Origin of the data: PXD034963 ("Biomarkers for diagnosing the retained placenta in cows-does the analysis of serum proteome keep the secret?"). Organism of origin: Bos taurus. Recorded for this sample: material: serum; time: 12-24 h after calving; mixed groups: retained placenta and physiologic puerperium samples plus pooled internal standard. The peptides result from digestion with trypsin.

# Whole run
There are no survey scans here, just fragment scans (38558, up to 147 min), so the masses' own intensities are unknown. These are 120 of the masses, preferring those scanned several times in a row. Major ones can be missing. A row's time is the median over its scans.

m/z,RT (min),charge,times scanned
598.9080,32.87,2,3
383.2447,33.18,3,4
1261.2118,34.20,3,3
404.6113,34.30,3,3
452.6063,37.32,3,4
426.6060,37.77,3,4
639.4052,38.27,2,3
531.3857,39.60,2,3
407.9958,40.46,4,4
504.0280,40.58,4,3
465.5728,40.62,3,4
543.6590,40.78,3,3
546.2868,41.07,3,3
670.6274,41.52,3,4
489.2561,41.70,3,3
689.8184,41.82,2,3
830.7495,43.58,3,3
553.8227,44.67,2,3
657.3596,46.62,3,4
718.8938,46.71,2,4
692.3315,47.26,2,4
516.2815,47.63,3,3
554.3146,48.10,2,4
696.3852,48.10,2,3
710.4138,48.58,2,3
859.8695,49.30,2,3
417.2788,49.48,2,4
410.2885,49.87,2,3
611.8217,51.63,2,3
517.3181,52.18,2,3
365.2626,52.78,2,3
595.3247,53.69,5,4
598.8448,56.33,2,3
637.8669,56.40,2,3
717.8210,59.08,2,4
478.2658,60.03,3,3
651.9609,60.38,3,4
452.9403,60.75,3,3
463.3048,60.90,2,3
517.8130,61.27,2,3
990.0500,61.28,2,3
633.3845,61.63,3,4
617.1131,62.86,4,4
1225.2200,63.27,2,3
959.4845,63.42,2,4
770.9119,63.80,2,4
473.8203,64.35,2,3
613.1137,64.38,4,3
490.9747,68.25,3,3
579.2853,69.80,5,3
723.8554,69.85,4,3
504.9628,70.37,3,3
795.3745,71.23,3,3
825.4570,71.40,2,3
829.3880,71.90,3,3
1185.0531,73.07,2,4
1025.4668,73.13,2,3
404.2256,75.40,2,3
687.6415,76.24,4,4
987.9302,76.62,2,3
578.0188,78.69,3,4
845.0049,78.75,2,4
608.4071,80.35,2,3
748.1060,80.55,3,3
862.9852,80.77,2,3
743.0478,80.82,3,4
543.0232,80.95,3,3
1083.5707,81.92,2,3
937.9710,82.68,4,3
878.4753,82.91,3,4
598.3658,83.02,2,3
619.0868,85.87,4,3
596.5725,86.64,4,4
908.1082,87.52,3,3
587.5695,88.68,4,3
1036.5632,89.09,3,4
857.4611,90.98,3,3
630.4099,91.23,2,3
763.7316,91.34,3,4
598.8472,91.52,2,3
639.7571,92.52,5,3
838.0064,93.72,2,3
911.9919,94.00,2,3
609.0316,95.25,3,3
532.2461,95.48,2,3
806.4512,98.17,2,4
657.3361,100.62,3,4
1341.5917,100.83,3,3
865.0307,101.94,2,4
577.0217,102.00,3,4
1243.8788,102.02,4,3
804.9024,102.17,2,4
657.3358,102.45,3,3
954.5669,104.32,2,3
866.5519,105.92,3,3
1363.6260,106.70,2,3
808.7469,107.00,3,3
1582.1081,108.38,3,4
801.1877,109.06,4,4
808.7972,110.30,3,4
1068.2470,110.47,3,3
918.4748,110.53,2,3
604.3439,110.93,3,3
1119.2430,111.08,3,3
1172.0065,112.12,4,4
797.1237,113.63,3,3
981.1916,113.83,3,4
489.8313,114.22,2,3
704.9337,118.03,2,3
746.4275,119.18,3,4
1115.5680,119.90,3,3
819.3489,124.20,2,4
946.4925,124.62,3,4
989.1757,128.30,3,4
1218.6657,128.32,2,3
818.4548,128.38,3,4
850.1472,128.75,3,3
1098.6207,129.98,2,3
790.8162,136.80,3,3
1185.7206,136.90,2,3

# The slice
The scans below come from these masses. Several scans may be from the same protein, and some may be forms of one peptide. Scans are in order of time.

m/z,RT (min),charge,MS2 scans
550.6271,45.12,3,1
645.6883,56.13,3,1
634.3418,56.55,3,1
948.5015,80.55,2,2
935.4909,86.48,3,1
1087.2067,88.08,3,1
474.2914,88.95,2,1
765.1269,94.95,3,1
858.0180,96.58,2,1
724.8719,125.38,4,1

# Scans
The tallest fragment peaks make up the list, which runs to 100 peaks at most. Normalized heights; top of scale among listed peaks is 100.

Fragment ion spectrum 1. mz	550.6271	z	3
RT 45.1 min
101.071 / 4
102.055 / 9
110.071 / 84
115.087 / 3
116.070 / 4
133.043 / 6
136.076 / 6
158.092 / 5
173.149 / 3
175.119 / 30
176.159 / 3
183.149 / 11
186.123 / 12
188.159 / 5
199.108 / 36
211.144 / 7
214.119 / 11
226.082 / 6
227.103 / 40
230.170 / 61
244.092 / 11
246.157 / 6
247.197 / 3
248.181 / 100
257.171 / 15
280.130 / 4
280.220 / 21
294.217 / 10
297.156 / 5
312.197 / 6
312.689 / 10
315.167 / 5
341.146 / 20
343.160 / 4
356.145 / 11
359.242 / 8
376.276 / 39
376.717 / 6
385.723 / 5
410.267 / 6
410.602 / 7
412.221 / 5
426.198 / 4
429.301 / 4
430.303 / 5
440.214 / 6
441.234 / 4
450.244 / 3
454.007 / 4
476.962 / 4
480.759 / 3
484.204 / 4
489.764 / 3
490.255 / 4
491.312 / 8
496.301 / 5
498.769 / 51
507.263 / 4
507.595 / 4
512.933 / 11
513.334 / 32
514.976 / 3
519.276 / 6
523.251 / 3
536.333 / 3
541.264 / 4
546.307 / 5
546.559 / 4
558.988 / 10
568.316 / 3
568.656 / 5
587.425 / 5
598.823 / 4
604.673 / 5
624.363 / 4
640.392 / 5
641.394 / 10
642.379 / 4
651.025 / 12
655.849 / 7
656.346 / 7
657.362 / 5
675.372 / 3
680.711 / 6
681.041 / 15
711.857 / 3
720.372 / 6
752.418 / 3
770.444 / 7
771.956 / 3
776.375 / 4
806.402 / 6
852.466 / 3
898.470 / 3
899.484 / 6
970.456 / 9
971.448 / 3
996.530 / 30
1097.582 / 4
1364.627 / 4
Match: LPENVTPEEQHK(tmt)
Chance of being right: 99%
Fragment ions: {"y1": 376.276, "y2": 513.334, "y2++": 257.171, "y3": 641.394, "y4": 770.444, "y4++": 385.723, "y5": 899.484, "y5++": 450.244, "y6": 996.530, "y6++": 498.769, "y7": 1097.582, "y8++": 598.823, "y9++": 655.849, "y10++": 720.372, "y11+++": 512.933, "b2": 211.144, "y3-NH3": 624.363, "y3-NH3++": 312.689, "y4-H2O": 752.418, "y4-H2O++": 376.717, "y5-H2O++": 441.234, "y6-H2O++": 489.764, "y6-NH3++": 490.255, "y10-NH3++": 711.857, "a2": 183.149, "NVT-H2O internal": 297.156, "NVT internal": 315.167, "PEN internal": 341.146, "ENV internal": 343.160, "PEE internal": 356.145, "NVTP internal": 412.221, "PENV internal": 440.214, "PEEQ internal": 484.204, "PENVT internal": 541.264, "immonium Q": 101.071, "immonium E": 102.055, "immonium H": 110.071, "intact tag": 230.170, "y9++ M+1": 656.346}

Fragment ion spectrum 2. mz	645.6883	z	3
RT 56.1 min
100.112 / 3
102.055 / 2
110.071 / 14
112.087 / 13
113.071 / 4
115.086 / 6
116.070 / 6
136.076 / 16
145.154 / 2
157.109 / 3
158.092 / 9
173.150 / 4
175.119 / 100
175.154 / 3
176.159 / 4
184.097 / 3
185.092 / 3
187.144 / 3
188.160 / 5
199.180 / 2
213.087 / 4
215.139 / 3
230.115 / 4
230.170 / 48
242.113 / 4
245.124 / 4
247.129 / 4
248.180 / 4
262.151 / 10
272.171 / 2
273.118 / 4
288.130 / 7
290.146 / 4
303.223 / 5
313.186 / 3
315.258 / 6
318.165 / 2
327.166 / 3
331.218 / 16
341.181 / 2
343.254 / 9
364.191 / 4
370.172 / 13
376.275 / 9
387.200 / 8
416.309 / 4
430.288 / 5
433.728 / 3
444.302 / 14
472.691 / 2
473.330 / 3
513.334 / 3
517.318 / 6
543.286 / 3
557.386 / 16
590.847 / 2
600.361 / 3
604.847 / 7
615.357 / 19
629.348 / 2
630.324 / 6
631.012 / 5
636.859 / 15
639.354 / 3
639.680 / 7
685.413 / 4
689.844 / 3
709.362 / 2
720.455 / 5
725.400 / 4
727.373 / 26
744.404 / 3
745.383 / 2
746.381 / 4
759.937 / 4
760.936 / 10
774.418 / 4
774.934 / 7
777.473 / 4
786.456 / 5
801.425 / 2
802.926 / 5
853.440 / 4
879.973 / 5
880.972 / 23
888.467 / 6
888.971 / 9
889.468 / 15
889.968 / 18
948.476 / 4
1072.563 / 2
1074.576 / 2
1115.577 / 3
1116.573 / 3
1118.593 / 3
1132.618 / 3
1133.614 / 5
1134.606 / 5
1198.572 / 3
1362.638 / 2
Match: (tmt)-TIIYGSTSRPSGVPDR
Chance of being right: 99%
Fragment ions: {"y1": 175.119, "y2": 290.146, "y3": 387.200, "y5": 543.286, "y6": 630.324, "y7": 727.373, "y7++": 364.191, "y13++": 689.844, "y14++": 746.381, "y15++": 802.926, "b1": 331.218, "b2": 444.302, "b3": 557.386, "b4": 720.455, "b5": 777.473, "b9++": 604.847, "b12++": 725.400, "b13++": 774.934, "b15++": 880.972, "y1-H2O": 157.109, "y1-NH3": 158.092, "y2-NH3": 273.118, "y3-NH3": 370.172, "y7-H2O": 709.362, "y8-NH3++": 433.728, "y12-NH3": 1198.572, "a1": 303.223, "a2": 416.309, "precursor-H2O+++": 639.680, "PS internal": 185.092, "PD internal": 213.087, "PSG internal": 242.113, "PSGV internal": 341.181, "immonium R-NH3": 112.087, "immonium Y": 136.076, "intact tag": 230.170}

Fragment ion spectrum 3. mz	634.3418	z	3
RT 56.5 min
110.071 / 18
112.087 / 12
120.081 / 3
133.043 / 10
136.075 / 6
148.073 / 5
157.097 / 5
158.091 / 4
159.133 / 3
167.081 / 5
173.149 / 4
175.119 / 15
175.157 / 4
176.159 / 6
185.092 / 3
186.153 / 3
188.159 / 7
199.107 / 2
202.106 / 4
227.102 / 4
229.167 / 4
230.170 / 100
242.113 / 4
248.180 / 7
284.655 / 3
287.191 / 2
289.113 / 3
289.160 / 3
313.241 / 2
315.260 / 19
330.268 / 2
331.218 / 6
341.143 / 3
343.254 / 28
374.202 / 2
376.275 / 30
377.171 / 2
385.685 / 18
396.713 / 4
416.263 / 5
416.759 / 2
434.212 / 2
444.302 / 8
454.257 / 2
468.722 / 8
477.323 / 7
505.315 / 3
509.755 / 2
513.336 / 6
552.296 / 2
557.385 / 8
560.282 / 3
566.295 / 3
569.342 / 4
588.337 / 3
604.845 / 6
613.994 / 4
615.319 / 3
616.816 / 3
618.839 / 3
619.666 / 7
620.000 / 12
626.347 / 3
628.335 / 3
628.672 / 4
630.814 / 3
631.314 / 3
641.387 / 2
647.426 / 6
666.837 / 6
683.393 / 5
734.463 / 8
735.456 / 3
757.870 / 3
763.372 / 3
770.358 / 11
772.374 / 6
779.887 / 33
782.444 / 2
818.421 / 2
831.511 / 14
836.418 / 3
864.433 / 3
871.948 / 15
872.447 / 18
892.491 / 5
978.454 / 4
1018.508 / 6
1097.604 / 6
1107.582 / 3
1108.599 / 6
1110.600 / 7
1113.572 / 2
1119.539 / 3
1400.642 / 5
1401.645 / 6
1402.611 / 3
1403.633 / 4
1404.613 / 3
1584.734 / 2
Against scan 1, this peptide measures about 251.14 Da heavier. The peaks in common include scan 1's y1, y2 and y3.
Match: (tmt)-LPENVTPEEQHK(tmt) with a sodium ion in place of a proton (+21.982 Da); the site is not settled
Chance of being right: 90%
Fragment ions: {"y1": 376.275, "y2": 513.336, "y3": 641.387, "y4++": 396.713, "y6": 1018.508, "y6++": 509.755, "y7": 1119.539, "y7++": 560.282, "y9++": 666.837, "y11++": 779.887, "b1": 343.254, "b3": 569.342, "b4": 683.393, "b11++": 763.372, "a1": 315.260, "precursor-H2O+++": 628.335, "precursor-NH3+++": 628.672, "PEN internal": 341.143, "immonium H": 110.071, "intact tag": 230.170}

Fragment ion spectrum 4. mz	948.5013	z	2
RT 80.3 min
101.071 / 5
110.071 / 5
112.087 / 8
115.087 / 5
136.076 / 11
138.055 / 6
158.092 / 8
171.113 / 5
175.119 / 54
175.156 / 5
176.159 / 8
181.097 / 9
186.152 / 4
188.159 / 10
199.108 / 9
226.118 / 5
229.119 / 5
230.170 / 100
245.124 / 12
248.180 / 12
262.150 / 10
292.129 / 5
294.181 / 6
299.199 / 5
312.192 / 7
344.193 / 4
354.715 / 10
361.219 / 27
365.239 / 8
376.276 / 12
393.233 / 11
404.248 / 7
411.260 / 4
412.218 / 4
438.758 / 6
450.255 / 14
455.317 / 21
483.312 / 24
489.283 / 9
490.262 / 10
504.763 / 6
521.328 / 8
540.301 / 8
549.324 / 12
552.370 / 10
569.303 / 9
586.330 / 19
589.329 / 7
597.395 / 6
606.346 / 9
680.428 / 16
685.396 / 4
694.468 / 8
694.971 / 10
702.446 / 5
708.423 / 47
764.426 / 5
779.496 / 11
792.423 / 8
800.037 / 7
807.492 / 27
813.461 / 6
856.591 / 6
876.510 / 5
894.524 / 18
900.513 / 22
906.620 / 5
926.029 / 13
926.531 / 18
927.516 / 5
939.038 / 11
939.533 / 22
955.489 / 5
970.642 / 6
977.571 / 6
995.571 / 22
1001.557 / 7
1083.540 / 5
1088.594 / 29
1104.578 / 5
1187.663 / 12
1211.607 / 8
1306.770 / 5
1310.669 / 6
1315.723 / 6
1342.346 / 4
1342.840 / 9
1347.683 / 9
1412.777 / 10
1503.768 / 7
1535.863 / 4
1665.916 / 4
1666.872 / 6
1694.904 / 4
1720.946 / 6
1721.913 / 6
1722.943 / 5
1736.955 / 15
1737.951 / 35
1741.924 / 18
Match: (tmt)-YGVGWYQQVPGSGLR
Chance of being right: 99%
Fragment ions: {"y1": 175.119, "y5": 489.283, "y6": 586.330, "y7": 685.396, "y8": 813.461, "y10": 1104.578, "y12": 1347.683, "y14": 1503.768, "b1": 393.233, "b2": 450.255, "b3": 549.324, "b4": 606.346, "b5": 792.423, "b6": 955.489, "b7": 1083.540, "b8": 1211.607, "b9": 1310.669, "y1-NH3": 158.092, "y6-NH3": 569.303, "a1": 365.239, "a3": 521.328, "a5": 764.426, "PGSGL internal": 412.218, "immonium Q": 101.071, "immonium R-NH3": 112.087, "immonium Y": 136.076, "intact tag": 230.170}

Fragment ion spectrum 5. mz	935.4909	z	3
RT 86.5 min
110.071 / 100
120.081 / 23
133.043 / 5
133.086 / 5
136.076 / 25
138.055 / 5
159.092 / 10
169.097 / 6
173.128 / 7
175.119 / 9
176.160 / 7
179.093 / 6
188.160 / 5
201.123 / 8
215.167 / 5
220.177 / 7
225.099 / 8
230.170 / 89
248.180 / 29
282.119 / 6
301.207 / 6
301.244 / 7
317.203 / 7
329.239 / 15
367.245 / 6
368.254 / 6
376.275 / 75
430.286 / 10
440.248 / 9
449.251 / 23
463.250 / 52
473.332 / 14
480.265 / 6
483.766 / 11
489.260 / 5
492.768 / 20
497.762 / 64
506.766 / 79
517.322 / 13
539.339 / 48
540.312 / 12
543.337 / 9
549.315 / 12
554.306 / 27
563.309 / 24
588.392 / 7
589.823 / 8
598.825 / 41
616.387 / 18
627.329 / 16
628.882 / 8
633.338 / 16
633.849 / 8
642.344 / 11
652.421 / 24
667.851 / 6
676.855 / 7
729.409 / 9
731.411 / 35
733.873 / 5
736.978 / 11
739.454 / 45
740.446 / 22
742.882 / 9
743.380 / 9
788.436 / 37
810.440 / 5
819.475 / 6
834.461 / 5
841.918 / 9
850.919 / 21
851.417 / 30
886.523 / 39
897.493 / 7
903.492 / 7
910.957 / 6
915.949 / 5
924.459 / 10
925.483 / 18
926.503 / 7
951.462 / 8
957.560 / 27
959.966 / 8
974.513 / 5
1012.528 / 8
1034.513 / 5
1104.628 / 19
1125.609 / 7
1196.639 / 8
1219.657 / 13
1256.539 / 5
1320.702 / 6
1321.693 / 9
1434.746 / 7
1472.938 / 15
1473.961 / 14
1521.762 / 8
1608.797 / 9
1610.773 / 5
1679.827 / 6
Match: (tmt)-VTSVDGHSLASSNTDFAFSLYK(tmt)
Chance of being right: 99%
Fragment ions: {"y1": 376.275, "y2": 539.339, "y3": 652.421, "y4": 739.454, "y5": 886.523, "y6": 957.560, "y7": 1104.628, "y8": 1219.657, "y9": 1320.702, "y10": 1434.746, "y11": 1521.762, "y12": 1608.797, "y13": 1679.827, "b1": 329.239, "b2": 430.286, "b3": 517.322, "b4": 616.387, "b5": 731.411, "b6": 788.436, "b7": 925.483, "b7++": 463.250, "b8": 1012.528, "b8++": 506.766, "b9": 1125.609, "b9++": 563.309, "b10": 1196.639, "b10++": 598.825, "b11++": 642.344, "b13++": 742.882, "b15++": 850.919, "b16++": 924.459, "b17++": 959.966, "b8-H2O++": 497.762, "b9-H2O++": 554.306, "b10-H2O++": 589.823, "b11-H2O++": 633.338, "b12-H2O++": 676.855, "b13-H2O++": 733.873, "b15-H2O++": 841.918, "b16-NH3++": 915.949, "b17-NH3++": 951.462, "a1": 301.244, "a4": 588.392, "a7": 897.493, "SL-CO internal": 173.128, "SL internal": 201.123, "HS internal": 225.099, "GHS internal": 282.119, "immonium H": 110.071, "immonium F": 120.081, "immonium Y": 136.076, "intact tag": 230.170, "b13++ M+1": 743.380, "b15++ M+1": 851.417}

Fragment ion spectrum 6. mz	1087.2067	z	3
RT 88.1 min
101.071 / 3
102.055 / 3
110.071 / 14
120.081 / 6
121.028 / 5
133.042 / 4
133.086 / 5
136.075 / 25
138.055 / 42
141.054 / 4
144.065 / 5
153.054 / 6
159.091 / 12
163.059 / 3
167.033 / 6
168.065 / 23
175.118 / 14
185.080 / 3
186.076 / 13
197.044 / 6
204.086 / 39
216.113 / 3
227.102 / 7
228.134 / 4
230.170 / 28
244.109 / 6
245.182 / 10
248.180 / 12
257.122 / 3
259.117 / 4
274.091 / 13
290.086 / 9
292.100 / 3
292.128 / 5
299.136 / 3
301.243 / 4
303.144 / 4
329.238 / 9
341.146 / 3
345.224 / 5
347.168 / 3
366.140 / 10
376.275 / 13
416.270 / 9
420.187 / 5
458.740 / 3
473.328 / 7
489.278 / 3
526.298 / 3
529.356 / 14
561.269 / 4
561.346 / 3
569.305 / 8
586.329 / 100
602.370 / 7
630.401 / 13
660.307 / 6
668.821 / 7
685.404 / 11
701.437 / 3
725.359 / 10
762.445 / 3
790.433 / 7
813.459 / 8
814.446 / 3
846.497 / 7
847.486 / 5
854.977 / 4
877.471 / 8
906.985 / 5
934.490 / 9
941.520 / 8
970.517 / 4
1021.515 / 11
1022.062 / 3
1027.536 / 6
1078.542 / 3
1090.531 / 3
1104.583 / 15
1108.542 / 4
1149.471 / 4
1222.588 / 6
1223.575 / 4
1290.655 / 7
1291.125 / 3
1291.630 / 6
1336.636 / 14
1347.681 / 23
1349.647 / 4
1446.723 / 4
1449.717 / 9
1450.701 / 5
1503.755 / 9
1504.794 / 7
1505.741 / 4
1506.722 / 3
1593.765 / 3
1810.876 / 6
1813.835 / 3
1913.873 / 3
Relative to scan 4, the neutral mass is about 1363.61 Da heavier. The peaks in common include scan 4's y1, y5, y6, y7, y8, y10, y12 and y14. Moved by the same mass: that scan's b2 to 1813.835 (b16 here).
Match: (tmt)-VSITC(cam)SGSSNNIGSYGVGWYQQVPGSGLR
Chance of being right: 99%
Fragment ions: {"y1": 175.118, "y3": 345.224, "y5": 489.278, "y6": 586.329, "y7": 685.404, "y8": 813.459, "y9": 941.520, "y10": 1104.583, "y11": 1290.655, "y12": 1347.681, "y13": 1446.723, "y14": 1503.755, "y17": 1810.876, "b1": 329.238, "b2": 416.270, "b3": 529.356, "b4": 630.401, "b5": 790.433, "b6": 877.471, "b7": 934.490, "b8": 1021.515, "b9": 1108.542, "b10": 1222.588, "b11": 1336.636, "b12": 1449.717, "b13": 1506.722, "b14": 1593.765, "b16": 1813.835, "y6-NH3": 569.305, "b9-H2O": 1090.531, "a1": 301.243, "GW-CO internal": 216.113, "NI internal": 228.134, "GW internal": 244.109, "QQ internal": 257.122, "YQ internal": 292.128, "PGSG internal": 299.136, "YQQ internal": 420.187, "immonium Q": 101.071, "immonium C(cam)": 133.042, "immonium Y": 136.075, "immonium W": 159.091, "intact tag": 230.170}

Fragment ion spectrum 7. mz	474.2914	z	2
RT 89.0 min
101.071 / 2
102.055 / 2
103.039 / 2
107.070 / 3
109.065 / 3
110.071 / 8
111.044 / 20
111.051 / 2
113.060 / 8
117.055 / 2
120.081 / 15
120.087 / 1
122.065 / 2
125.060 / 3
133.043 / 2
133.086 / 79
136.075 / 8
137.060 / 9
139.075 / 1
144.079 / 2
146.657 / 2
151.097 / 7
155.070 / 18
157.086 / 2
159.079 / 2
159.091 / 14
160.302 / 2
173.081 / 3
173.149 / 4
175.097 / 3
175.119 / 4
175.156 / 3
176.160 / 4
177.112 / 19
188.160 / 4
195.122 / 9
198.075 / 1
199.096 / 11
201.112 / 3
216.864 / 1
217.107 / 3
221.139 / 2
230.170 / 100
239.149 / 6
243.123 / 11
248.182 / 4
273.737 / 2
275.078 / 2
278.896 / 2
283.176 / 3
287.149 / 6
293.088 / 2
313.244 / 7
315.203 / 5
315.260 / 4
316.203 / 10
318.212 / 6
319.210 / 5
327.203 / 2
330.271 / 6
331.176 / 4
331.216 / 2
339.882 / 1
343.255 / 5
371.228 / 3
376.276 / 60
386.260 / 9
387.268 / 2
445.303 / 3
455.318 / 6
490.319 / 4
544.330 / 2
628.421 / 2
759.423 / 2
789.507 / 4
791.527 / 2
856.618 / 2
Match: unknown

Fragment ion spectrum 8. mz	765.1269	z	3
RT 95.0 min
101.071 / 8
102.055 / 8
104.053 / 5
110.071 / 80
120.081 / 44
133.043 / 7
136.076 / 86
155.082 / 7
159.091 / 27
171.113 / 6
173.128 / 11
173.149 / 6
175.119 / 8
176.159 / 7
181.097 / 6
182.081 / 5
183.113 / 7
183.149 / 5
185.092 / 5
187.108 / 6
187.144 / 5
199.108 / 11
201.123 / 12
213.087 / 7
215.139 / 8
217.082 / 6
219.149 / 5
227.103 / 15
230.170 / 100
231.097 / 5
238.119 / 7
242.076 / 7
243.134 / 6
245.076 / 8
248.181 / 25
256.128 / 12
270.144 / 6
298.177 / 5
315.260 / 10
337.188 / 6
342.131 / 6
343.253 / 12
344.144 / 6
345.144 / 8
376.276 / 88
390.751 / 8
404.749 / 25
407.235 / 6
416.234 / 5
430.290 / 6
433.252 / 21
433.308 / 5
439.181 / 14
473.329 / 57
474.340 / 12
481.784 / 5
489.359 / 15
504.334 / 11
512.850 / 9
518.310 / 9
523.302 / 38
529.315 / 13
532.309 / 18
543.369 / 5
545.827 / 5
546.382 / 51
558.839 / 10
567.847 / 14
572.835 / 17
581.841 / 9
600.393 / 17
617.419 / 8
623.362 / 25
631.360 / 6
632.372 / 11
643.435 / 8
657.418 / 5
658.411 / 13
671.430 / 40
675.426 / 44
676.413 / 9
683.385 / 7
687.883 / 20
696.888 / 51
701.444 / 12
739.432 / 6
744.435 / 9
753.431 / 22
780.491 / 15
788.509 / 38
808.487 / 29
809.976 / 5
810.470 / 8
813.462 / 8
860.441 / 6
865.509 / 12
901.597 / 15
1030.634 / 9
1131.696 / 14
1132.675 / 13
Match: (tmt)-LSLGAHGPTVTEILEGLK(tmt)
Chance of being right: 99%
Fragment ions: {"y1": 376.276, "y2": 489.359, "y3": 546.382, "y4": 675.426, "y5": 788.509, "y6": 901.597, "y7": 1030.634, "y8": 1131.696, "b1": 343.253, "b2": 430.290, "b3": 543.369, "b4": 600.393, "b5": 671.430, "b6": 808.487, "b6++": 404.749, "b7": 865.509, "b8++": 481.784, "b9++": 532.309, "b10++": 581.841, "b11++": 632.372, "b12++": 696.888, "b13++": 753.431, "b14++": 809.976, "y4-H2O": 657.418, "b9-H2O++": 523.302, "b10-H2O++": 572.835, "b11-H2O++": 623.362, "b12-H2O++": 687.883, "a1": 315.260, "a5": 643.435, "a6": 780.491, "GP internal": 155.082, "LG internal": 171.113, "SL-CO internal": 173.128, "PT-H2O internal": 181.097, "SL-H2O internal": 183.113, "PT internal": 199.108, "SL internal": 201.123, "TE-H2O internal": 213.087, "EI-CO internal": 215.139, "TE internal": 231.097, "GPT-H2O internal": 238.119, "EI internal": 243.134, "GPT internal": 256.128, "PTV internal": 298.177, "immonium E": 102.055, "immonium H": 110.071, "intact tag": 230.170}

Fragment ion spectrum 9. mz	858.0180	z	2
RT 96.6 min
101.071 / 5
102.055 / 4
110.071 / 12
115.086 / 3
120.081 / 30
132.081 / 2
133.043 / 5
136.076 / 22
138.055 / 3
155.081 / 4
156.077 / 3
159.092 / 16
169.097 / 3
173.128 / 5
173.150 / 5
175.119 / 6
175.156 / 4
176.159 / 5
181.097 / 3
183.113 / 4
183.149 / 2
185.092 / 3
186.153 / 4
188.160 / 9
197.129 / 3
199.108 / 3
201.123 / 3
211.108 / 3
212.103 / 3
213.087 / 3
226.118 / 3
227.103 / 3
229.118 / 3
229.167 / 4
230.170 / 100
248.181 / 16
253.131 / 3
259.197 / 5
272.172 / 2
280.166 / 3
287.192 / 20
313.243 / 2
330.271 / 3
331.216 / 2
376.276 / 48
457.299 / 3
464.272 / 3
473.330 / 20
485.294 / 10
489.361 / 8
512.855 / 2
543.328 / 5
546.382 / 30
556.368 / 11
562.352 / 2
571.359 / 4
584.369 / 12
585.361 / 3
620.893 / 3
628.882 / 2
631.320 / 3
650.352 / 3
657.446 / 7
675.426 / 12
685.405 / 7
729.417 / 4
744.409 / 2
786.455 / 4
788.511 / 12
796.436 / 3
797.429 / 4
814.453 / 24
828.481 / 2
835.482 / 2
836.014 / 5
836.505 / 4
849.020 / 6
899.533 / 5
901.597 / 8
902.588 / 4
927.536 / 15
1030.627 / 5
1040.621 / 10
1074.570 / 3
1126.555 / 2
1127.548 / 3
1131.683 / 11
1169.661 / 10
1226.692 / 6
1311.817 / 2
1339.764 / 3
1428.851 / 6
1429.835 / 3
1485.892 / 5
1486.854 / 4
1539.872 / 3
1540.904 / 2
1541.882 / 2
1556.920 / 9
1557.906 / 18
Relative to scan 8, this peptide measures about 578.34 Da lighter. Shared peaks include that scan's y1, y2, y3, y4, y5, y6, y7 and y8.
Match: (tmt)-GPTVTEILEGLK(tmt)
Chance of being right: 99%
Fragment ions: {"y1": 376.276, "y2": 489.361, "y3": 546.382, "y4": 675.426, "y5": 788.511, "y6": 901.597, "y7": 1030.627, "y8": 1131.683, "y11": 1428.851, "b1": 287.192, "b3": 485.294, "b5": 685.405, "b6": 814.453, "b7": 927.536, "b8": 1040.621, "b9": 1169.661, "b10": 1226.692, "b11": 1339.764, "b6-H2O": 796.436, "a1": 259.197, "a3": 457.299, "a6": 786.455, "precursor-H2O++": 849.020, "immonium E": 102.055, "intact tag": 230.170}

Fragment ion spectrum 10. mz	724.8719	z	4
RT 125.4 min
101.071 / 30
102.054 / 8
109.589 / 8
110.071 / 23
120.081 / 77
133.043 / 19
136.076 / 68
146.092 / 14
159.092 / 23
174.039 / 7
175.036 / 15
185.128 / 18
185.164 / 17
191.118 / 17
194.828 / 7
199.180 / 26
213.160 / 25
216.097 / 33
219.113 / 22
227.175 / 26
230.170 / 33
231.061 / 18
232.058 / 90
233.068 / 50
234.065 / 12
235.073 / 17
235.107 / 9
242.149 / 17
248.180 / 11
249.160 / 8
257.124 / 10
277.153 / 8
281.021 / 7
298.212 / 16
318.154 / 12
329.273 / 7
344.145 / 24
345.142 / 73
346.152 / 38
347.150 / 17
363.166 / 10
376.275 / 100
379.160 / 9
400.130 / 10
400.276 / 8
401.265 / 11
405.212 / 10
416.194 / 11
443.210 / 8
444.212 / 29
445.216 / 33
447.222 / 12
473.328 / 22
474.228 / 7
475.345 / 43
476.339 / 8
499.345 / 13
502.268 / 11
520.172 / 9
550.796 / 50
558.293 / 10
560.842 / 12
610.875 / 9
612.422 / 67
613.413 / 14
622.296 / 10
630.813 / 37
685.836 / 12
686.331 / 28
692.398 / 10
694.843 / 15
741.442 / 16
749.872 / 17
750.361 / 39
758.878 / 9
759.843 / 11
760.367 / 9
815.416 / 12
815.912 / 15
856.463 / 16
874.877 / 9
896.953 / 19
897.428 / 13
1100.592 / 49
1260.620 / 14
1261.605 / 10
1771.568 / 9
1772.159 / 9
Match: unassigned

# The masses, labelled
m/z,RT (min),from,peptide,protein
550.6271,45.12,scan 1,LPENVTPEEQHK(tmt),SERPINA3-6 (or a close relative)
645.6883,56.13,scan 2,(tmt)-TIIYGSTSRPSGVPDR,Ig lamda chain variable region (A0A6B9SE37)
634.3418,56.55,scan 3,(tmt)-LPENVTPEEQHK(tmt) + a sodium ion in place of a proton (+21.982 Da) (site open),SERPINA3-6 (or a close relative)
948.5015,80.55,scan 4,(tmt)-YGVGWYQQVPGSGLR,Ig lamda chain variable region (A0A6B9SE37)
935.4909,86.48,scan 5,(tmt)-VTSVDGHSLASSNTDFAFSLYK(tmt),SERPINA3-6
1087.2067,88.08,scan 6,(tmt)-VSITC(cam)SGSSNNIGSYGVGWYQQVPGSGLR,Ig lamda chain variable region (A0A6B9SE37)
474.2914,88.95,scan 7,unknown,-
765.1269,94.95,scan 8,(tmt)-LSLGAHGPTVTEILEGLK(tmt),SERPINA3-6
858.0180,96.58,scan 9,(tmt)-GPTVTEILEGLK(tmt),SERPINA3-6 (or a close relative)
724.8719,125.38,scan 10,unknown,-

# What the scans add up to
- Scans 1, 3, 5, 8 and 9: 4 peptides of Serpin A3-6 (SERPINA3-6, A2I7N2). These scans cover residues 26-59 and 84-101 of its 414 residues. 2 of the peptides could also come from a close relative.
- Scans 2, 4 and 6: 3 peptides of Ig lamda chain variable region (A0A6B9SE37). These scans cover residues 20-64 of its 114 residues.